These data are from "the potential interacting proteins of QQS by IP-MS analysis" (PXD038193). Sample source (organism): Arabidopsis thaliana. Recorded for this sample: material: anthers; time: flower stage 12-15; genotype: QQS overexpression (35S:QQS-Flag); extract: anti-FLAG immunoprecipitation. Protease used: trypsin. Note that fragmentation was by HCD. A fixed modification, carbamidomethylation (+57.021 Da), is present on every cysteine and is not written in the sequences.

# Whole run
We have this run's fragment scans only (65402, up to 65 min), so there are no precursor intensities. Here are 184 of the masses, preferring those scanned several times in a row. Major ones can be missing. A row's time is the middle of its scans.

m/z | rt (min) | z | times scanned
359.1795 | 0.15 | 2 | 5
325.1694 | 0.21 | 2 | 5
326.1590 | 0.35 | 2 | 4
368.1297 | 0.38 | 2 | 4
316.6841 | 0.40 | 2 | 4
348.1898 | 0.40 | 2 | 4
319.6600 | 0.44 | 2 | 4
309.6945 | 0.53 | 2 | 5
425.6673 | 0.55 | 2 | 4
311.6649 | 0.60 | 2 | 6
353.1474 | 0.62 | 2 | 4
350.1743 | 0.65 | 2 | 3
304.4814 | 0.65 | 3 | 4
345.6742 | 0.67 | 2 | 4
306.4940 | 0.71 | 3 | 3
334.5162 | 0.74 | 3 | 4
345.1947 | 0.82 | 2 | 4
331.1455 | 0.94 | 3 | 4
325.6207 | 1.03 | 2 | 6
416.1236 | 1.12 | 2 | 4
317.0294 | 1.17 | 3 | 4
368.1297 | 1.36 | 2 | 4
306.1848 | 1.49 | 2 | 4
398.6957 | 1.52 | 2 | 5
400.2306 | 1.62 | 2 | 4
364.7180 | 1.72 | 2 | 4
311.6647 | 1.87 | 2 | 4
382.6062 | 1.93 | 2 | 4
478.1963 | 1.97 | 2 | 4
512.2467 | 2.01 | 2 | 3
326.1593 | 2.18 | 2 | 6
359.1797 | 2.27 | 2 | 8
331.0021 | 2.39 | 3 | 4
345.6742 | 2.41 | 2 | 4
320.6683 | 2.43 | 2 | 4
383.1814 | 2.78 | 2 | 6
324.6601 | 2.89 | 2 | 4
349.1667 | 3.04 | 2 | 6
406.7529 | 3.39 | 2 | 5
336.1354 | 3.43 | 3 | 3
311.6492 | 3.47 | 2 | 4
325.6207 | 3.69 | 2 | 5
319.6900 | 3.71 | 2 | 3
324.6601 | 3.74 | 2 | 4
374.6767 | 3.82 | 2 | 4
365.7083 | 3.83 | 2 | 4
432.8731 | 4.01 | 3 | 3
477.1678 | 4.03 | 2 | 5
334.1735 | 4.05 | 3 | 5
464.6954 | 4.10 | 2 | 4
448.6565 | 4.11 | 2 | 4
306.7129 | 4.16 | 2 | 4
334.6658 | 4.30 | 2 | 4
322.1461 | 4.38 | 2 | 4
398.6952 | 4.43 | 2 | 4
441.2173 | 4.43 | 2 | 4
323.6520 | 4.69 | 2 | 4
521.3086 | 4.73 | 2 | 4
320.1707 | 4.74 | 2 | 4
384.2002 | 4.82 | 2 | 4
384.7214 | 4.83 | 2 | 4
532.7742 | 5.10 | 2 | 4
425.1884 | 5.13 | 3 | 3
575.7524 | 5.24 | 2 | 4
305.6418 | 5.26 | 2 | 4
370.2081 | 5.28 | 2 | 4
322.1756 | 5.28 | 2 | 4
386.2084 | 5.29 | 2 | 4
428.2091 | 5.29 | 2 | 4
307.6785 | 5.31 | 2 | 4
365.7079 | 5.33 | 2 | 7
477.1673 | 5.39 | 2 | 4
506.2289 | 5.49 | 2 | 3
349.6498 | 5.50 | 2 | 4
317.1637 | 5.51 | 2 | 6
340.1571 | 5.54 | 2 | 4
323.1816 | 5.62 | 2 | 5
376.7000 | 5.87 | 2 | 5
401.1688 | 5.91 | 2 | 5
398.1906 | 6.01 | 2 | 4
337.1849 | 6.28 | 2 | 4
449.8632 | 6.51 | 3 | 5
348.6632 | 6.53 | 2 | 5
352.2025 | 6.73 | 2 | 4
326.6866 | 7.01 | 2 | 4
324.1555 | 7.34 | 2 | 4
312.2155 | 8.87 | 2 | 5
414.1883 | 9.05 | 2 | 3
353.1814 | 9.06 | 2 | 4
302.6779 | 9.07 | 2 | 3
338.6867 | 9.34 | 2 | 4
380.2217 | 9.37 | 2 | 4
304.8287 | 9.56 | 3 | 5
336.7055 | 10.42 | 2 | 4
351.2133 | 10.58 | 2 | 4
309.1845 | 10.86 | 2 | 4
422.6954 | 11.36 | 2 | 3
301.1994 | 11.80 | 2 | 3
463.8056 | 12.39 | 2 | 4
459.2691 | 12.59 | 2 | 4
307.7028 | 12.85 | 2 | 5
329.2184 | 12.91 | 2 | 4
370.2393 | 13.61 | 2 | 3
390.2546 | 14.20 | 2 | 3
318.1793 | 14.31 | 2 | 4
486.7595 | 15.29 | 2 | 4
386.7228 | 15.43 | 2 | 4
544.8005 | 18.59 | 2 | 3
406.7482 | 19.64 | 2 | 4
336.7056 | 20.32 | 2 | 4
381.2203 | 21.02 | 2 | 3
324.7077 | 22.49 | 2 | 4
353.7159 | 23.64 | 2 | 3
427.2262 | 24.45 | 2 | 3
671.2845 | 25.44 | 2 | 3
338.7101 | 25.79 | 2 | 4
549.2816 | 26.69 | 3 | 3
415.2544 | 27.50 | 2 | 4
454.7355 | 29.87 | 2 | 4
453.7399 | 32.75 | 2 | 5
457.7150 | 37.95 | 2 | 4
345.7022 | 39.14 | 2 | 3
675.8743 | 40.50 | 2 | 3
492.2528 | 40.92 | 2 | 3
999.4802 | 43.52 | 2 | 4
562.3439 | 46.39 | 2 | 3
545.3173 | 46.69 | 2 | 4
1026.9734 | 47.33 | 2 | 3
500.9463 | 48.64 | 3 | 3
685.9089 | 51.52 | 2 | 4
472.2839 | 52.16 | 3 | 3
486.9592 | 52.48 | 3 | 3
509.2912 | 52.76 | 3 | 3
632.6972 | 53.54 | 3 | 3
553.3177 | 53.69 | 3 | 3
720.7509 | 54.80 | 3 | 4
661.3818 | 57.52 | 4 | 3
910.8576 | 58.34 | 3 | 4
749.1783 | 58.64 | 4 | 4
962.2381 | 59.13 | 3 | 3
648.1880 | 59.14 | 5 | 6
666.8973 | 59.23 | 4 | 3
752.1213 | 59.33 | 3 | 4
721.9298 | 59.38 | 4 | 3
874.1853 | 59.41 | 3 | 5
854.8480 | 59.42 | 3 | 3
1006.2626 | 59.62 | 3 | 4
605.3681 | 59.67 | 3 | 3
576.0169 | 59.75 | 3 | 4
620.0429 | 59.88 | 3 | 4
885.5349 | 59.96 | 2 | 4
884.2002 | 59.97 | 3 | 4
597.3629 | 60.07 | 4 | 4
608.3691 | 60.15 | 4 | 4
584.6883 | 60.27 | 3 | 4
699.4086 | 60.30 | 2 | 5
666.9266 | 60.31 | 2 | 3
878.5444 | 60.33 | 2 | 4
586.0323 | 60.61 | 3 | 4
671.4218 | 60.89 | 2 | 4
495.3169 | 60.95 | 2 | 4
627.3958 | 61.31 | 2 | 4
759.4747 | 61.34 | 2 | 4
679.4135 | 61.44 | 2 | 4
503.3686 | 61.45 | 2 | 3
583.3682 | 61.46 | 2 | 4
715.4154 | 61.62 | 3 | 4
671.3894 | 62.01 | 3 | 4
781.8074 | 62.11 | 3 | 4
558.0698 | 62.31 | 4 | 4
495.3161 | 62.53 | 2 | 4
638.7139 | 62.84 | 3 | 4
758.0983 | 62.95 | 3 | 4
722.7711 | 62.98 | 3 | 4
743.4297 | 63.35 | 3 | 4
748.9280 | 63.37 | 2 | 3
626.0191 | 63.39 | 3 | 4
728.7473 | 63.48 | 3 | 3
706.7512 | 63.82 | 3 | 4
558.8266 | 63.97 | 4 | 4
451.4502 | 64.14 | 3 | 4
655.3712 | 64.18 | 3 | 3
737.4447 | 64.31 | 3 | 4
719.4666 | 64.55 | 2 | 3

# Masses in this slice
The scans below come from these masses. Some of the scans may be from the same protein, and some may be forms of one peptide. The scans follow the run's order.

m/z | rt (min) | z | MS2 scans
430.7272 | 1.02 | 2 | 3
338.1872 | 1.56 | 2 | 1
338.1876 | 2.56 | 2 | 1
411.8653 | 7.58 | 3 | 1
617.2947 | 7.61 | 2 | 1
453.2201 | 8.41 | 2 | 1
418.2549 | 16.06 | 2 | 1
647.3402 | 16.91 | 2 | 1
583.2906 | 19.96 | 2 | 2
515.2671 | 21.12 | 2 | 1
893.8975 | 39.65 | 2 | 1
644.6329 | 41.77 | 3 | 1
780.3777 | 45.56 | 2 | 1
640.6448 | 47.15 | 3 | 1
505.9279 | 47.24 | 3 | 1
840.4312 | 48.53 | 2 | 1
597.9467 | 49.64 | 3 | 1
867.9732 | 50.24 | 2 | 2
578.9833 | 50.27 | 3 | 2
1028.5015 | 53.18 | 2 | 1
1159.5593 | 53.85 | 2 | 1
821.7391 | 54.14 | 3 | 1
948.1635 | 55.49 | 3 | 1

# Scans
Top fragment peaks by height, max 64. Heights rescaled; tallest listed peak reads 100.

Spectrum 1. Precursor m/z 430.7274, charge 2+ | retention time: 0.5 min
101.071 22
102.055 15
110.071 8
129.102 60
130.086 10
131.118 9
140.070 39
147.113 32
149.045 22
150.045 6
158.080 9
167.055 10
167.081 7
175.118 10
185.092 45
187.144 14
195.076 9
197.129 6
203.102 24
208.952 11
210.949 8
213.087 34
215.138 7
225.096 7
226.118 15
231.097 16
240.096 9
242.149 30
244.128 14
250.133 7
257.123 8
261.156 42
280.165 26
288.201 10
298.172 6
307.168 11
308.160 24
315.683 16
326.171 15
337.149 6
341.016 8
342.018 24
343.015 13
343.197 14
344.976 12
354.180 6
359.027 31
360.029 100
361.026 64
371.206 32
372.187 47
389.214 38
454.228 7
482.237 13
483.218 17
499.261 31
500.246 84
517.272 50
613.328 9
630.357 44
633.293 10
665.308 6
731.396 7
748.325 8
Peak identities:
147.113	y1 +K
261.156	y2 +N
389.214	y3 +Q
517.272	y4 +Q
630.357	y5 +L
315.683	y5^2
731.396	y6 +T
231.097	b2 +ET
129.102	y1-18
130.086	y1-17
244.128	y2-17
371.206	y3-18
372.187	y3-17
499.261	y4-18
500.246	y4-17
613.328	y5-17
307.168	y5-17^2
213.087	b2-18
326.171	b3-18
454.228	b4-18
102.055	a1
203.102	a2
343.197	int. TLQ
101.071	imm(Q)
Proposed peptide: ETLQQNK (confidence 0.99)
Source protein: Heat shock protein 90-3 (HSP90-3, P51818) (or a close relative)

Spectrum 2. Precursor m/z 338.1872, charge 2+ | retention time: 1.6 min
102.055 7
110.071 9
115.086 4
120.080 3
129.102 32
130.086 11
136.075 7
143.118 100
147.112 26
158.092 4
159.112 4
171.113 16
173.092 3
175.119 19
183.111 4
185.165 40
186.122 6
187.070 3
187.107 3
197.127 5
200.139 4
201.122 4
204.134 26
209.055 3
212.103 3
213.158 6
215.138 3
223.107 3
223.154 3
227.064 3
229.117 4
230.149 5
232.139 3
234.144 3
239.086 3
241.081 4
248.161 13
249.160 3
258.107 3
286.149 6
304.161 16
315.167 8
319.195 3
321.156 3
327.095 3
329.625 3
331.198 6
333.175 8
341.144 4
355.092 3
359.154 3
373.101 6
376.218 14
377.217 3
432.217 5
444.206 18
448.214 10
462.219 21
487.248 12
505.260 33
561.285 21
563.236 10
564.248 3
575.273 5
Peak identities:
147.112	y1 +K
248.161	y2 +T
319.195	y3 +A
376.218	y4 +G
505.260	y5 +E
171.113	b2 +GI
129.102	y1-18
130.086	y1-17
230.149	y2-18
487.248	y5-18
143.118	a2
258.107	int. EGA
359.154	int. EGAT
102.055	imm(E)
Proposed peptide: GIEGATK (confidence 0.95)
Source protein: Translationally-controlled tumor protein 1 (TCTP1, P31265)

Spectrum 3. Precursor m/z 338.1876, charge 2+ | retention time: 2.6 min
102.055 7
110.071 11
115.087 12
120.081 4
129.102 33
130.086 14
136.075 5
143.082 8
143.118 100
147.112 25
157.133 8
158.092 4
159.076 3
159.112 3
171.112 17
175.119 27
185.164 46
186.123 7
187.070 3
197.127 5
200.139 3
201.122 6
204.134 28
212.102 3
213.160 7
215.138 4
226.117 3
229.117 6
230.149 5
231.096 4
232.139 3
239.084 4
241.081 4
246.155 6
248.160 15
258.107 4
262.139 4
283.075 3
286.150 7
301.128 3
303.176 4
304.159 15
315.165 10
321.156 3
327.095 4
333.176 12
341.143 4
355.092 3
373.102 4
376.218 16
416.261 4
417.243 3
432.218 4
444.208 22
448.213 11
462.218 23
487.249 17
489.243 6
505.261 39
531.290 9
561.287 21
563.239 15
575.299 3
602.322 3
The same precursor as scan 2. The peaks in common include scan 2's b2, y1, y2, y4 and y5.
Peak identities:
147.112	y1 +K
248.160	y2 +T
376.218	y4 +GA
505.261	y5 +E
171.112	b2 +GI
129.102	y1-18
130.086	y1-17
230.149	y2-18
487.249	y5-18
143.118	a2
258.107	int. EGA
102.055	imm(E)
Proposed peptide: GIEGATK (confidence 0.85)
Source protein: Translationally-controlled tumor protein 1 (TCTP1, P31265)

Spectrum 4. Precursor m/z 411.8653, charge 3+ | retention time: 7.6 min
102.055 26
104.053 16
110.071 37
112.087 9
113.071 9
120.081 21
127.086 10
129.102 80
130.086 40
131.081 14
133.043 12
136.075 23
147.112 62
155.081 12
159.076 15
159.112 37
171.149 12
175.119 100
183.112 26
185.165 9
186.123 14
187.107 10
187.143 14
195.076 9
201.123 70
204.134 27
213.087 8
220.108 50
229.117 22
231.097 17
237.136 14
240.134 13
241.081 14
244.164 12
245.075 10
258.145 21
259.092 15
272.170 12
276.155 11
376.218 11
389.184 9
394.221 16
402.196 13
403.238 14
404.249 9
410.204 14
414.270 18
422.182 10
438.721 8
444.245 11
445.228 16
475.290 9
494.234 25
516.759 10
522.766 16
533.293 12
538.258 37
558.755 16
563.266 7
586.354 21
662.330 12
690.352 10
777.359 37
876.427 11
Peak identities:
147.112	y1 +K
276.155	y2 +E
404.249	y3 +K
533.293	y4 +E
662.330	y5 +E
777.359	y6 +D
389.184	y6^2
876.427	y7 +V
438.721	y7^2
229.117	b2 +VE
129.102	y1-18
130.086	y1-17
258.145	y2-18
494.234	y8-18^2
558.755	y9-18^2
201.123	a2
102.055	imm(E)
Proposed peptide: VEEVDEEKEK (confidence 0.99)
Source protein: Heat shock protein 90-3 (HSP90-3, P51818) (or a close relative)

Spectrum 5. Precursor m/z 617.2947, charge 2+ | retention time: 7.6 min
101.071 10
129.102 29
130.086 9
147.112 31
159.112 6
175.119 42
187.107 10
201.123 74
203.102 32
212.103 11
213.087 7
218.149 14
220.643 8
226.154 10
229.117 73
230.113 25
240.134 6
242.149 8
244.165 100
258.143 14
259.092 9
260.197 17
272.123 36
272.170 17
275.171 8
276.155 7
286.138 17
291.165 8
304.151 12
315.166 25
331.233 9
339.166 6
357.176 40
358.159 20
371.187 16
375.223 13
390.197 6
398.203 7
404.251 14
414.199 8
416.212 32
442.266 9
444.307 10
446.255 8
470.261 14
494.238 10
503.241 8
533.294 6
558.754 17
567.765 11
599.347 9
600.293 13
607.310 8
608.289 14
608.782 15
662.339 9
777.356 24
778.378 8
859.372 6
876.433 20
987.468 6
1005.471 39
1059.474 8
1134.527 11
Same neutral mass as scan 4, in a different charge state and at about the same time. Recurring here: that scan's b2, y1, y2, y3, y4, y5, y6 and y7.
Peak identities:
147.112	y1 +K
276.155	y2 +E
404.251	y3 +K
533.294	y4 +E
662.339	y5 +E
777.356	y6 +D
876.433	y7 +V
1005.471	y8 +E
503.241	y8^2
1134.527	y9 +E
567.765	y9^2
229.117	b2 +VE
358.159	b3 +E
129.102	y1-18
130.086	y1-17
258.143	y2-18
987.468	y8-18
494.238	y8-18^2
558.754	y9-18^2
201.123	a2
608.289	prec-18^2
608.782	prec-17^2
Proposed peptide: VEEVDEEKEK (confidence 0.99)
Source protein: Heat shock protein 90-3 (HSP90-3, P51818) (or a close relative)

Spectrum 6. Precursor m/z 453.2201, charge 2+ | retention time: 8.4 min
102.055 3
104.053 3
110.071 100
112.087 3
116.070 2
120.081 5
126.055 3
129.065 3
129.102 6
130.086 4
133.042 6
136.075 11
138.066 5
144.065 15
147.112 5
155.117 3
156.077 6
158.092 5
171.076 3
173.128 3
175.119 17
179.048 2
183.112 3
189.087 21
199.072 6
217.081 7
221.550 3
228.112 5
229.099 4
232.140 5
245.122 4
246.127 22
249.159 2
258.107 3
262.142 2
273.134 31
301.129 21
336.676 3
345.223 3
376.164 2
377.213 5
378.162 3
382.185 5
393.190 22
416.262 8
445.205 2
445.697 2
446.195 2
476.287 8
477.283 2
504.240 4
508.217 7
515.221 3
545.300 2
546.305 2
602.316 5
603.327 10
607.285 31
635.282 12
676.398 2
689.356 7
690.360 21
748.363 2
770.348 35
Peak identities:
175.119	y1 +R
232.140	y2 +G
345.223	y3 +L
416.262	y4 +A
545.300	y5 +E
602.316	y6 +G
689.356	y7 +S
217.081	b2 +DT
158.092	y1-17
199.072	b2-18
189.087	a2
102.055	imm(E)
112.087	imm(R-17)
Proposed peptide: DTSGEALGR (confidence 0.99)
Source protein: Heat shock protein 90-3 (HSP90-3, P51818) (or a close relative)

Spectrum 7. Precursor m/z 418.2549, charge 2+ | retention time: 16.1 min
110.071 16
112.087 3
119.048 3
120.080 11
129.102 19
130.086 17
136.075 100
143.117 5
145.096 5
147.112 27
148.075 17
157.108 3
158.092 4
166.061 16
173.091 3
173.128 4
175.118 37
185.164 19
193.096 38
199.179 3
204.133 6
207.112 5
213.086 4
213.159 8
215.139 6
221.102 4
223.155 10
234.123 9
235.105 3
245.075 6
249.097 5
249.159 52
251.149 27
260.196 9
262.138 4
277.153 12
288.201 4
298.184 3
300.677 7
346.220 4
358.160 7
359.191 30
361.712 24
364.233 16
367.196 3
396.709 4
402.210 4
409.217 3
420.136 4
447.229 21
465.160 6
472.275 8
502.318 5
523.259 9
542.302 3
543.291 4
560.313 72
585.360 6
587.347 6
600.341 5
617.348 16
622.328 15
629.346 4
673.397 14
Peak identities:
147.112	y1 +K
262.138	y2 +D
359.191	y3 +P
472.275	y4 +I
585.360	y5 +I
361.712	y6^2 +H
251.149	b2 +IH
364.233	b3 +I
129.102	y1-18
130.086	y1-17
346.220	b3-18
223.155	a2
110.071	imm(H)
Proposed peptide: IHIIPDK (confidence 0.99)
Source protein: Heat shock protein 90-3 (HSP90-3, P51818) (or a close relative)

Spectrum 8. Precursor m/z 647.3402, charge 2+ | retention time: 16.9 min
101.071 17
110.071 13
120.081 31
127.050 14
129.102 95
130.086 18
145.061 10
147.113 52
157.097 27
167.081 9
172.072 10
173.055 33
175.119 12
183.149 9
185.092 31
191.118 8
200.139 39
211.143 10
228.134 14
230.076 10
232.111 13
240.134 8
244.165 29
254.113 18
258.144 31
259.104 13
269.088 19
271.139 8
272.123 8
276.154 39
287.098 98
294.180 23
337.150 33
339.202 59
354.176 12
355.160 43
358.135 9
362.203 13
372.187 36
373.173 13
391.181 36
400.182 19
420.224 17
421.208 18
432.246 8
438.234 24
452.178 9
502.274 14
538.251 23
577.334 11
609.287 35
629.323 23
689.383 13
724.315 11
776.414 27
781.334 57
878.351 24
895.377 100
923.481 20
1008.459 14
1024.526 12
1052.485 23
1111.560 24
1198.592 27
Peak identities:
147.113	y1 +K
294.180	y2 +F
1052.485	y9
129.102	y1-18
130.086	y1-17
101.071	imm(Q)
120.081	imm(F)
Proposed peptide: KLSEEDQAVFK (confidence 0.55) or IGDSRKVFDEK (confidence 0.15)
Source protein: Translationally-controlled tumor protein 1 (TCTP1, P31265), if the peptide is right

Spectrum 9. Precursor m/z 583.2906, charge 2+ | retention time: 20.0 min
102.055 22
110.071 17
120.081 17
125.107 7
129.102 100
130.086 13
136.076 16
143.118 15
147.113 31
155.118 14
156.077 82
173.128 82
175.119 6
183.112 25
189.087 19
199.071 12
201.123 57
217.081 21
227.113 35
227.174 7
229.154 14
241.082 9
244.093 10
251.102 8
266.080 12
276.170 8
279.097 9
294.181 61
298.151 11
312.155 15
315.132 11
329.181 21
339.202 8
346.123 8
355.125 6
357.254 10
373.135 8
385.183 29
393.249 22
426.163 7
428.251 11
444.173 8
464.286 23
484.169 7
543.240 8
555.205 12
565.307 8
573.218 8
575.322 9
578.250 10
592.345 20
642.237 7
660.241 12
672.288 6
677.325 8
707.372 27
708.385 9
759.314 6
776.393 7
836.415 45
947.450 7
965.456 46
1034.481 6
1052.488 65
Peak identities:
147.113	y1 +K
294.181	y2 +F
393.249	y3 +V
464.286	y4 +A
592.345	y5 +Q
707.372	y6 +D
836.415	y7 +E
965.456	y8 +E
1052.488	y9 +S
201.123	b2 +LS
129.102	y1-18
130.086	y1-17
276.170	y2-18
575.322	y5-17
947.450	y8-18
1034.481	y9-18
183.112	b2-18
312.155	b3-18
173.128	a2
189.087	int. SE-28
199.071	int. SE-18
217.081	int. SE
244.093	int. DQ
315.132	int. DQA
346.123	int. SEE
355.125	int. EDQ-18
373.135	int. EDQ
444.173	int. EDQA
102.055	imm(E)
120.081	imm(F)
Proposed peptide: LSEEDQAVFK (confidence 0.99)
Source protein: Translationally-controlled tumor protein 1 (TCTP1, P31265)

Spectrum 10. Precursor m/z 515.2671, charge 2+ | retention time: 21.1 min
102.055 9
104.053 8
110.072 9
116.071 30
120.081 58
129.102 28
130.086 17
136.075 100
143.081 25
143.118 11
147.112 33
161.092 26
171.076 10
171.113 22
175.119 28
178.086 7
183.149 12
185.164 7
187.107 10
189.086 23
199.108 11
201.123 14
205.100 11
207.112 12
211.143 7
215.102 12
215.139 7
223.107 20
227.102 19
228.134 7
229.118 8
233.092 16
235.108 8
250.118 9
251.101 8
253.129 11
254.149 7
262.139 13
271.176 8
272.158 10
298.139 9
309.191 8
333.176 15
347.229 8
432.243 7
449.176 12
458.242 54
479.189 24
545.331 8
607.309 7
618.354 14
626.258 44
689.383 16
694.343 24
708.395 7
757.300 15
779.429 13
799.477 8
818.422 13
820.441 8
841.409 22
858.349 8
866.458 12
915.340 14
Peak identities:
147.112	y1 +K
262.139	y2 +D
333.176	y3 +A
432.243	y4 +V
545.331	y5 +L
708.395	y6 +Y
779.429	y7 +A
866.458	y8 +S
251.101	b2 +YS
129.102	y1-18
130.086	y1-17
233.092	b2-18
223.107	a2
136.075	imm(Y)
Proposed peptide: YSAYLVADK (confidence 0.99)
Source protein: Heat shock protein 90-3 (HSP90-3, P51818) (or a close relative)

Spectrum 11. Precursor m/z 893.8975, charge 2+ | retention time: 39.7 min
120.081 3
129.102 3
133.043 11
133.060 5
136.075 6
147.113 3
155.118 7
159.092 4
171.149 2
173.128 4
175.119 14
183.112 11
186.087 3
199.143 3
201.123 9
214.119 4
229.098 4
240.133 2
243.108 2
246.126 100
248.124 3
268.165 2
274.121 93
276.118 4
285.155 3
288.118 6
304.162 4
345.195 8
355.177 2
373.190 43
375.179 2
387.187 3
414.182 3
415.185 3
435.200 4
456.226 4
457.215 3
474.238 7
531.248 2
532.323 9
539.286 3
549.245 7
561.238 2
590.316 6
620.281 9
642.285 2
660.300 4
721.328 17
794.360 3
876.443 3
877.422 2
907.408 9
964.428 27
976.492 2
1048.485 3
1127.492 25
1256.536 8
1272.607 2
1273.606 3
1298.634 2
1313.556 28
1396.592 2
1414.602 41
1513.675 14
Peak identities:
175.119	y1 +R
304.162	y2 +E
435.200	y3 +M
549.245	y4 +N
620.281	y5 +A
721.328	y6 +T
907.408	y7 +W
964.428	y8 +G
1127.492	y9 +Y
1256.536	y10 +E
1313.556	y11 +G
1414.602	y12 +T
1513.675	y13 +V
274.121	b2 +CL
373.190	b3 +V
474.238	b4 +T
660.300	b6 +GE
1396.592	y12-18
355.177	b3-18
456.226	b4-18
642.285	b6-18
133.043	a1
246.126	a2
345.195	a3
173.128	int. VT-28
183.112	int. VT-18
186.087	int. AN
201.123	int. VT
288.118	int. TGE
387.187	int. VTGE
136.075	imm(Y)
159.092	imm(W)
Proposed peptide: CLVTGEYGWTANMER (confidence 0.99)
Source protein: Heat shock protein 90-3 (HSP90-3, P51818) (or a close relative)

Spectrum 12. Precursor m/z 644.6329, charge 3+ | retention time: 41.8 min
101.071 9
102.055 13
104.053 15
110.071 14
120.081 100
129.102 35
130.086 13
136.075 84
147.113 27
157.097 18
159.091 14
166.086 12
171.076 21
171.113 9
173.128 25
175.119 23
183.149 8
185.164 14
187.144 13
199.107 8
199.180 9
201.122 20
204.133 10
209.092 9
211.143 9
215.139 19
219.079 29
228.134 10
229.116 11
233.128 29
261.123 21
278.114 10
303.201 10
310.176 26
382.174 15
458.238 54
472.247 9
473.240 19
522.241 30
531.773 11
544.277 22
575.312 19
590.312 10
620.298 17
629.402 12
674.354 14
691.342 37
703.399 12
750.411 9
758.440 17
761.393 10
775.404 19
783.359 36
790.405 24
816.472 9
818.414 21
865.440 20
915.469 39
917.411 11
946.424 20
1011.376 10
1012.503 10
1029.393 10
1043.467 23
Peak identities:
147.113	y1 +K
310.176	y2 +Y
473.240	y3 +Y
544.277	y4 +A
691.342	y5 +F
790.405	y6 +V
157.097	b2 +VG
1029.393	b10
130.086	y1-17
1011.376	b10-18
129.102	a2
382.174	int. FAY
102.055	imm(E)
104.053	imm(M)
110.071	imm(H)
120.081	imm(F)
136.075	imm(Y)
Proposed peptide: VGEGMHDDSTLVFAYYK (confidence 0.99)
Source protein: Translationally-controlled tumor protein 1 (TCTP1, P31265)

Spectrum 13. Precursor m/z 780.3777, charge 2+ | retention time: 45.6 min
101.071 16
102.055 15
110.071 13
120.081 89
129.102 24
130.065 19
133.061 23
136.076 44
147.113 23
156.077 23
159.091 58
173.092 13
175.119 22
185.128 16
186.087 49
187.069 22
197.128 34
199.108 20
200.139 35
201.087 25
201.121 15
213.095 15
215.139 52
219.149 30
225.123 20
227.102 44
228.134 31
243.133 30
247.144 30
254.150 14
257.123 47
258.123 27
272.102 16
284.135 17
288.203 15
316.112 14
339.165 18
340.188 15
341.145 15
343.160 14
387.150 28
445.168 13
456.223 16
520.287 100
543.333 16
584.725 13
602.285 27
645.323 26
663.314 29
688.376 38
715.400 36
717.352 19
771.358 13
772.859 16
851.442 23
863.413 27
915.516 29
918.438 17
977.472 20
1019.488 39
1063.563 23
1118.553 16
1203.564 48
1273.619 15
Peak identities:
175.119	y1 +R
288.203	y2 +L
663.314	y5 +MDE
977.472	y8 +NSI
1203.564	y10 +PE
602.285	y10^2
243.133	b2 +EI
225.123	b2-18
339.165	b3-18
102.055	a1
215.139	a2
771.358	prec-18^2
Proposed peptide: EINPENSIMDELR (confidence 0.90)
Source protein: Heat shock protein 90-3 (HSP90-3, P51818) (or a close relative)

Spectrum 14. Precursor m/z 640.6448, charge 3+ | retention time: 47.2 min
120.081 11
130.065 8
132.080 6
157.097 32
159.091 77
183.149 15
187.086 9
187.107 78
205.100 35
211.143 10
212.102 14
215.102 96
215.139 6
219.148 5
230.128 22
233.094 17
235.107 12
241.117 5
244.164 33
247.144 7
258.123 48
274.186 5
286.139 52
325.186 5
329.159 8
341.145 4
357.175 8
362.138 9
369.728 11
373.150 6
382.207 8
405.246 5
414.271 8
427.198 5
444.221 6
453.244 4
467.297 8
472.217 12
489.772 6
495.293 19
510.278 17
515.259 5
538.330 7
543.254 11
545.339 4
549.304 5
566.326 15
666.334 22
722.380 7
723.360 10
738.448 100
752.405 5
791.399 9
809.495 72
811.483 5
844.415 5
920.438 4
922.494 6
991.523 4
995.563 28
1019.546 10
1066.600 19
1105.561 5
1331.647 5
Peak identities:
545.339	y4
791.399	y6 +MD
991.523	y8 +SI
1105.561	y9 +N
1331.647	y11 +PE
666.334	y11^2
723.360	y12^2 +N
844.415	y14^2 +EI
233.094	b2 +TM
362.138	b3 +E
205.100	a2
Proposed peptide: TMEINPENSIMDELRK (confidence 0.90)
Source protein: Heat shock protein 90-3 (HSP90-3, P51818) (or a close relative)

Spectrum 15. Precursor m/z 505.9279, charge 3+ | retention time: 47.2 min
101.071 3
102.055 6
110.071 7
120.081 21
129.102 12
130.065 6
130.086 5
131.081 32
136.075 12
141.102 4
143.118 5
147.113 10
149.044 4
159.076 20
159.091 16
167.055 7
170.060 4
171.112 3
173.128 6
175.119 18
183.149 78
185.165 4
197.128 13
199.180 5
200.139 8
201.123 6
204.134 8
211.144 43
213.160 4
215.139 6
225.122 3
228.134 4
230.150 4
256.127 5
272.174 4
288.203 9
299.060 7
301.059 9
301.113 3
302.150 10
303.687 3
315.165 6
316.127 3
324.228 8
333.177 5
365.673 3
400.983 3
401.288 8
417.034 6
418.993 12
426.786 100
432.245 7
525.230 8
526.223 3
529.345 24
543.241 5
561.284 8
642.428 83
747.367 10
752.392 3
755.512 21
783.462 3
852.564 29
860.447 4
Peak identities:
147.113	y1 +K
204.134	y2 +G
333.177	y3 +E
432.245	y4 +V
561.284	y5 +E
747.367	y6 +W
860.447	y7 +L
543.241	b5
129.102	y1-18
130.086	y1-17
315.165	y3-18
365.673	y6-17^2
225.122	b2-18
525.230	b5-18
102.055	a1
215.139	a2
159.091	imm(W)
Proposed peptide: EIENGILWEVEGK (confidence 0.90)
Source protein: Translationally-controlled tumor protein 1 (TCTP1, P31265)

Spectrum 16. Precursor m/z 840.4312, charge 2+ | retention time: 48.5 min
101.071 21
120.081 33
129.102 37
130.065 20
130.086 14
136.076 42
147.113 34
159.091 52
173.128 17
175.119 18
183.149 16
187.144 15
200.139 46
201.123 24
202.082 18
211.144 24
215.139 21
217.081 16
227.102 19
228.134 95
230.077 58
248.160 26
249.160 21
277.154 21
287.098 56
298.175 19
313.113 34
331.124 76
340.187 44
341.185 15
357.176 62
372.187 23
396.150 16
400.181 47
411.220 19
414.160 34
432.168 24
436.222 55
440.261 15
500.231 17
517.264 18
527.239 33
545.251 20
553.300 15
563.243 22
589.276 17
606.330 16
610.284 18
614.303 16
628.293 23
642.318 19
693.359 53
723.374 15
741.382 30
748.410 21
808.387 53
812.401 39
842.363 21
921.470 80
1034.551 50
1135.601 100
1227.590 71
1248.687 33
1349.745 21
Peak identities:
147.113	y1 +K
248.160	y2 +T
436.222	y4 +GM
606.330	y6 +GI
693.359	y7 +S
808.387	y8 +D
921.470	y9 +I
1034.551	y10 +I
1135.601	y11 +T
1248.687	y12 +L
1349.745	y13 +T
217.081	b2 +TN[Deamidated]
331.124	b3 +N
432.168	b4 +T
545.251	b5 +L
129.102	y1-18
130.086	y1-17
313.113	b3-18
414.160	b4-18
628.293	b6-18
741.382	b7-18
517.264	a5
187.144	int. TL-28
202.082	int. N[Deamidated]N-28
215.139	int. TL
228.134	int. GIG
230.077	int. N[Deamidated]N
Proposed peptide: TN[Deamidated]NTLTIIDSGIGMTK (confidence 0.95)
Source protein: Heat shock protein 90-3 (HSP90-3, P51818) (or a close relative)

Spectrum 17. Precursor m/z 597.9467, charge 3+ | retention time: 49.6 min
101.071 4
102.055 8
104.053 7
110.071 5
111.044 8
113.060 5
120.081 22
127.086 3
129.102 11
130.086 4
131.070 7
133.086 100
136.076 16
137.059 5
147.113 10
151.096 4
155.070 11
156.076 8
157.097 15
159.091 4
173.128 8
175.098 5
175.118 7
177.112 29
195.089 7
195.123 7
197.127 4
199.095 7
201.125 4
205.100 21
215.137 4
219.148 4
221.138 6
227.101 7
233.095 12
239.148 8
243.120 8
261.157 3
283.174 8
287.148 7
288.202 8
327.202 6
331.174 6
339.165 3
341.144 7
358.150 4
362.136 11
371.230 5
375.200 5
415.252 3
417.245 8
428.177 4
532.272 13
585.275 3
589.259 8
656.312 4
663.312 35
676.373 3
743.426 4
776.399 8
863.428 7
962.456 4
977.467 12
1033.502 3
Compared with scan 14, this peptide measures about 128.09 Da lighter. The peaks in common include scan 14's b2 and b3. Shifted by that mass: scan 14's y4 to 417.245 (y3 here), y6 to 663.312 (y5 here), y8 to 863.428 (y7 here), y9 to 977.467 (y8 here).
Peak identities:
175.118	y1 +R
288.202	y2 +L
417.245	y3 +E
532.272	y4 +D
663.312	y5 +M
776.399	y6 +I
863.428	y7 +S
977.467	y8 +N
233.095	b2 +TM
362.136	b3 +E
589.259	b5 +IN
205.100	a2
341.144	int. NPE
428.177	int. PENS
102.055	imm(E)
104.053	imm(M)
Proposed peptide: TMEINPENSIMDELR (confidence 0.99)
Source protein: Heat shock protein 90-3 (HSP90-3, P51818) (or a close relative)

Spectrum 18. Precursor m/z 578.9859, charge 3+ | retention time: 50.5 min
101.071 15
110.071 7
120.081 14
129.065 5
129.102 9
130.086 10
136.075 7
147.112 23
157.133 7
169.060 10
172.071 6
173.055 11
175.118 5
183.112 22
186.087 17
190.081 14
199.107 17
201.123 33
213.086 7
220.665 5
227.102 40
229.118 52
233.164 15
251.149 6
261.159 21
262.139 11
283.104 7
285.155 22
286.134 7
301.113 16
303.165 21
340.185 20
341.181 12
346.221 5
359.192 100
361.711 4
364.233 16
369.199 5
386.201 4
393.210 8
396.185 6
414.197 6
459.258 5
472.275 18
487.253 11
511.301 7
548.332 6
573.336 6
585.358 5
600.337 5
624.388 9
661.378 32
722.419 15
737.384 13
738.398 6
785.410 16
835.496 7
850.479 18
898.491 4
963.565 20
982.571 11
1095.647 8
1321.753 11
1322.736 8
Relative to scan 7, this peptide measures about 899.44 Da heavier. Shared peaks include that scan's y1, y2, y3, y4, y5 and y6^2.
Peak identities:
147.112	y1 +K
262.139	y2 +D
359.192	y3 +P
472.275	y4 +I
585.358	y5 +I
722.419	y6 +H
361.711	y6^2
835.496	y7 +I
982.571	y8 +F
1095.647	y9 +L
548.332	y9^2
1321.753	y11 +PE
661.378	y11^2
229.118	b2 +LD
414.197	b4 +GQ
129.102	y1-18
130.086	y1-17
341.181	y3-18
396.185	b4-18
201.123	a2
386.201	a4
173.055	int. DG
186.087	int. GQ
199.107	int. PE-28
213.086	int. PD
227.102	int. PE
233.164	int. LF-28
251.149	int. IH
261.159	int. LF
301.113	int. DGQ
340.185	int. PEL
364.233	int. IHI
487.253	int. PELF
511.301	int. LFIH
600.337	int. PELFI
101.071	imm(Q)
110.071	imm(H)
120.081	imm(F)
Proposed peptide: LDGQPELFIHIIPDK (confidence 0.99)
Source protein: Heat shock protein 90-3 (HSP90-3, P51818) (or a close relative)

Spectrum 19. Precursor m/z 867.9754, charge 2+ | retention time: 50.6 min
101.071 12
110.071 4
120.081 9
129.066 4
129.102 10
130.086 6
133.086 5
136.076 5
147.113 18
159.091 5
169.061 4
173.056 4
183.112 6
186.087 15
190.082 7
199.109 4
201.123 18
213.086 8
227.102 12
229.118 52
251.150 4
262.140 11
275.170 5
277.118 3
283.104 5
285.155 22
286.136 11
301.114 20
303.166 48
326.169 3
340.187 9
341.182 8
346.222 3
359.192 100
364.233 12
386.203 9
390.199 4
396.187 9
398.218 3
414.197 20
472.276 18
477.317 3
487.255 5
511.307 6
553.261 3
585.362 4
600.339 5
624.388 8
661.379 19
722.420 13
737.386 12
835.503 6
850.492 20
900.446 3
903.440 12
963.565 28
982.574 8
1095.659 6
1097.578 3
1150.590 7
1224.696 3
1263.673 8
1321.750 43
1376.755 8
Same neutral mass as scan 18, at another charge and at about the same time. Recurring here: scan 18's y4, y5, y6, y7, y8, y9, y11 and y11^2.
Peak identities:
147.113	y1 +K
262.140	y2 +D
359.192	y3 +P
472.276	y4 +I
585.362	y5 +I
722.420	y6 +H
835.503	y7 +I
982.574	y8 +F
1095.659	y9 +L
1224.696	y10 +E
1321.750	y11 +P
661.379	y11^2
229.118	b2 +LD
286.136	b3 +G
414.197	b4 +Q
900.446	b8
1150.590	b10 +IH
1263.673	b11 +I
1376.755	b12 +I
129.102	y1-18
130.086	y1-17
341.182	y3-18
396.187	b4-18
201.123	a2
386.203	a4
173.056	int. DG
186.087	int. GQ
199.109	int. PE-28
213.086	int. PD
227.102	int. PE
251.150	int. IH
301.114	int. DGQ
326.169	int. IPD
340.187	int. PEL
364.233	int. IHI
390.199	int. ELF
398.218	int. FIH
477.317	int. IHII
487.255	int. PELF
600.339	int. PELFI
101.071	imm(Q)
110.071	imm(H)
120.081	imm(F)
Proposed peptide: LDGQPELFIHIIPDK (confidence 0.99)
Source protein: Heat shock protein 90-3 (HSP90-3, P51818) (or a close relative)

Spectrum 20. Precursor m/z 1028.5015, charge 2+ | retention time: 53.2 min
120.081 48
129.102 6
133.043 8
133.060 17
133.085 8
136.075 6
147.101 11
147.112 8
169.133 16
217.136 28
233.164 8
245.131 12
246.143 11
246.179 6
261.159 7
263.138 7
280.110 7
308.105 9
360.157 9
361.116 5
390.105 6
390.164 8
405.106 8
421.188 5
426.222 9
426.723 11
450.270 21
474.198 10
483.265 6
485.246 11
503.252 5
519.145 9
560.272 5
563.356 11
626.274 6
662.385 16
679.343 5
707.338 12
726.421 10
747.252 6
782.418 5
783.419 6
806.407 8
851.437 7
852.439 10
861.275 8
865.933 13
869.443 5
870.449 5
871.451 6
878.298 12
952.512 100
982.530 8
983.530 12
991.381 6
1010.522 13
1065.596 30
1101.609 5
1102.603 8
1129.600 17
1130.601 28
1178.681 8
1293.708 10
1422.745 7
Peak identities:
147.112	y1 +K
246.179	y2 +V
450.270	y4 +GF
563.356	y5 +L
726.421	y6 +Y
952.512	y8 +PE
1065.596	y9 +I
1178.681	y10 +I
1293.708	y11 +D
1422.745	y12 +E
245.131	b2 +IM
360.157	b3 +D
474.198	b4 +N
878.298	b7 +CED
991.381	b8 +I
129.102	y1-18
861.275	b7-17
217.136	a2
361.116	int. MDN
390.105	int. DNC
390.164	int. PEY
405.106	int. CED
503.252	int. IPEY
519.145	int. DNCE
560.272	int. PEYLG
707.338	int. PEYLGF
120.081	imm(F)
133.043	imm(C(cam))
136.075	imm(Y)
Proposed peptide: IMDNCEDIIPEYLGFVK (confidence 0.90)
Source protein: Heat shock protein 90-3 (HSP90-3, P51818) (or a close relative)

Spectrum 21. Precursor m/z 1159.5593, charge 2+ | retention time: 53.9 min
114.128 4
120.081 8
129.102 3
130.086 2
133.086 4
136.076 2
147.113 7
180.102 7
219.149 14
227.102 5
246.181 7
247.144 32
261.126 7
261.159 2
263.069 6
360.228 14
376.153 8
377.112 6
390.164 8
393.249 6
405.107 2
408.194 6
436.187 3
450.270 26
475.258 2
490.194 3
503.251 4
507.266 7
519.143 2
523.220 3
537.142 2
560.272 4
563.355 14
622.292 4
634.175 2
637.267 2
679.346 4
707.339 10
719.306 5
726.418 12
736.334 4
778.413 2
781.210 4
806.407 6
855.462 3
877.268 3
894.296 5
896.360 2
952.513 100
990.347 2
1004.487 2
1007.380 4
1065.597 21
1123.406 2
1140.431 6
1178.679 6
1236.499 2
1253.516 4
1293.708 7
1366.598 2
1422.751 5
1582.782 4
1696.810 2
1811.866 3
Against scan 20, the neutral mass is about 262.12 Da heavier. The peaks in common include that scan's y4, y5, y6, y8, y9, y10, y11 and y12. Shifted by that mass: that scan's b7 to 1140.431 (b9 here), b8 to 1253.516 (b10 here).
Peak identities:
147.113	y1 +K
246.181	y2 +V
393.249	y3 +F
450.270	y4 +G
563.355	y5 +L
726.418	y6 +Y
855.462	y7 +E
952.513	y8 +P
1065.597	y9 +I
1178.679	y10 +I
1293.708	y11 +D
1422.751	y12 +E
1582.782	y13 +C
1696.810	y14 +N
1811.866	y15 +D
247.144	b2 +VF
360.228	b3 +I
507.266	b4 +M[Oxidation]
622.292	b5 +D
736.334	b6 +N
896.360	b7 +C
1140.431	b9 +ED
1253.516	b10 +I
1366.598	b11 +I
129.102	y1-18
130.086	y1-17
719.306	b6-17
1123.406	b9-17
1236.499	b10-17
219.149	a2
227.102	int. PE
261.126	int. IM[Oxidation]
261.159	int. FI
263.069	int. M[Oxidation]D
376.153	int. IM[Oxidation]D
377.112	int. M[Oxidation]DN
390.164	int. PEY
405.107	int. CED
408.194	int. FIM[Oxidation]
490.194	int. IM[Oxidation]DN
503.251	int. IPEY
523.220	int. FIM[Oxidation]D
537.142	int. M[Oxidation]DNC
560.272	int. PEYLG
707.339	int. PEYLGF
120.081	imm(F)
136.076	imm(Y)
Proposed peptide: VFIM[Oxidation]DNCEDIIPEYLGFVK (confidence 0.99)
Source protein: Heat shock protein 90-3 (HSP90-3, P51818) (or a close relative)

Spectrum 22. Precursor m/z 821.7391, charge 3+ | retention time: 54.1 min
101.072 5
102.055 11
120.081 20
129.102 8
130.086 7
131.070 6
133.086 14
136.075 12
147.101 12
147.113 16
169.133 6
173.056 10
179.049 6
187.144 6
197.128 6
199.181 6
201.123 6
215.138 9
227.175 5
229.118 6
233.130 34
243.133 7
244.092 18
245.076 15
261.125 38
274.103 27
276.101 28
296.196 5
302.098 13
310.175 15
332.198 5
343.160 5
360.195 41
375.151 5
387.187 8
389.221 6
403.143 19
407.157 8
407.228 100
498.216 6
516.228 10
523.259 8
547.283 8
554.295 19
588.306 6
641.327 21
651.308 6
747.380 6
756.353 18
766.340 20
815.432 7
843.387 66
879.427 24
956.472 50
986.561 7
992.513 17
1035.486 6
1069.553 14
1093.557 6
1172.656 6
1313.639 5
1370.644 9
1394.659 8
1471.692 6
Peak identities:
147.113	y1 +K
310.175	y2 +Y
407.228	y3 +P
554.295	y4 +F
641.327	y5 +S
756.353	y6 +D
843.387	y7 +S
956.472	y8 +L
1069.553	y9 +L
1370.644	y12 +GDE
1471.692	y13 +T
261.125	b2 +M[Oxidation]L
360.195	b3 +V
523.259	b4 +Y
651.308	b5 +Q
766.340	b6 +D
879.427	b7 +L
992.513	b8 +L
1093.557	b9 +T
1394.659	b12 +GDE
129.102	y1-18
130.086	y1-17
389.221	y3-18
197.128	b2-64
296.196	b3-64
815.432	b7-64
233.130	a2
332.198	a3
173.056	int. GD
187.144	int. LT-28
199.181	int. LL-28
201.123	int. LS
215.138	int. LT
227.175	int. LL
229.118	int. DL
243.133	int. EL
244.092	int. QD
245.076	int. DE
274.103	int. TGD
302.098	int. GDE
387.187	int. LTGD
403.143	int. TGDE
407.157	int. YQD
101.072	imm(Q)
102.055	imm(E)
120.081	imm(F)
136.075	imm(Y)
Proposed peptide: M[Oxidation]LVYQDLLTGDELLSDSFPYK (confidence 0.98)
Source protein: Translationally-controlled tumor protein 1 (TCTP1, P31265) (or a close relative)

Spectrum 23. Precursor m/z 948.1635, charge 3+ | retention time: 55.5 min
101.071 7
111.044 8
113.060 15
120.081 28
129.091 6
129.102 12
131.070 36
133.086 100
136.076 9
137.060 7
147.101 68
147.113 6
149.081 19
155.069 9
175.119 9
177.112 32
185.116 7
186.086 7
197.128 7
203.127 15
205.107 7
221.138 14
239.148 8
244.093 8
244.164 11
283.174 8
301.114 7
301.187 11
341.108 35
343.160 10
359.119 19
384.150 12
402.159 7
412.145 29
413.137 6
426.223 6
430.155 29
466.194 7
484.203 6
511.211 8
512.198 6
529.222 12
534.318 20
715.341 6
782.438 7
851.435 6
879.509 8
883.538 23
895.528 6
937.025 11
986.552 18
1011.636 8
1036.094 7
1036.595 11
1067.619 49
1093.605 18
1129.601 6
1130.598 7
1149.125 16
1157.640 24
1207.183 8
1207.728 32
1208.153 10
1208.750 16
Peak identities:
175.119	y1 +R
883.538	y8
1011.636	y9 +K
879.509	y15^2
937.025	y16^2 +D
986.552	y17^2 +V
1036.094	y18^2 +V
1093.605	y19^2 +D
1157.640	y20^2 +Q
1207.183	y21^2 +V
359.119	b3 +EDN
430.155	b4 +A
529.222	b5 +V
1149.125	y20-17^2
341.108	b3-18
412.145	b4-18
413.137	b4-17
511.211	b5-18
512.198	b5-17
301.114	int. DNA
343.160	int. VQD
101.071	imm(Q)
120.081	imm(F)
1036.595	y18^2 iso1
Proposed peptide: EDNAVQDVVDQFFQPVKPTLGQIVR (confidence 0.99)
Source protein: Peroxisome biogenesis protein 22 (PEX22, Q9LSX7)

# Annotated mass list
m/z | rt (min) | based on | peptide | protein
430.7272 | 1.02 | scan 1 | ETLQQNK | HSP90-3 (or a close relative)
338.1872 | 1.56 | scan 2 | GIEGATK | TCTP1
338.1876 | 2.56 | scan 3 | GIEGATK | TCTP1
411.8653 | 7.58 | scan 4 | VEEVDEEKEK | HSP90-3 (or a close relative)
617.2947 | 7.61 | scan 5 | VEEVDEEKEK | HSP90-3 (or a close relative)
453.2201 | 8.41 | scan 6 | DTSGEALGR | HSP90-3 (or a close relative)
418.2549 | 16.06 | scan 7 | IHIIPDK | HSP90-3 (or a close relative)
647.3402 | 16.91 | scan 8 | KLSEEDQAVFK (uncertain) | TCTP1, if the peptide is right
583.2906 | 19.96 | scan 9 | LSEEDQAVFK | TCTP1
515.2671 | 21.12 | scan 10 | YSAYLVADK | HSP90-3 (or a close relative)
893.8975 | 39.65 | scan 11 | CLVTGEYGWTANMER | HSP90-3 (or a close relative)
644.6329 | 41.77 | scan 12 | VGEGMHDDSTLVFAYYK | TCTP1
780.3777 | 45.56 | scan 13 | EINPENSIMDELR | HSP90-3 (or a close relative)
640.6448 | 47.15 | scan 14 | TMEINPENSIMDELRK | HSP90-3 (or a close relative)
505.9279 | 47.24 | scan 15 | EIENGILWEVEGK | TCTP1
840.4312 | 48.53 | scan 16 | TN[Deamidated]NTLTIIDSGIGMTK | HSP90-3 (or a close relative)
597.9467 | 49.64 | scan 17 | TMEINPENSIMDELR | HSP90-3 (or a close relative)
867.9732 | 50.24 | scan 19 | LDGQPELFIHIIPDK | HSP90-3 (or a close relative)
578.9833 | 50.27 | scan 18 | LDGQPELFIHIIPDK | HSP90-3 (or a close relative)
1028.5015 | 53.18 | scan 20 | IMDNCEDIIPEYLGFVK | HSP90-3 (or a close relative)
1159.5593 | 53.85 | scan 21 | VFIM[Oxidation]DNCEDIIPEYLGFVK | HSP90-3 (or a close relative)
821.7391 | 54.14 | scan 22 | M[Oxidation]LVYQDLLTGDELLSDSFPYK | TCTP1 (or a close relative)
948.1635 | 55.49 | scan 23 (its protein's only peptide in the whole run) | EDNAVQDVVDQFFQPVKPTLGQIVR | PEX22 (rests on one peptide)

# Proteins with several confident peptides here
- Scans 1, 4, 5, 6, 7, 10, 11, 13, 14, 16, 17, 18, 19, 20 and 21: 13 peptides of Heat shock protein 90-3 (HSP90-3, P51818). These scans cover residues 57-87, 126-134, 162-170, 234-243, 339-357, 372-378, 569-583 and 604-619 of its 699 residues. Each could also come from a close relative.
- Scans 2, 3, 9, 12, 15 and 22: 5 peptides of Translationally-controlled tumor protein 1 (TCTP1, P31265). These scans cover residues 1-34, 102-111, 113-119 and 132-148 of its 168 residues. 1 of the peptides could also come from a close relative. Scan 8 may belong here too.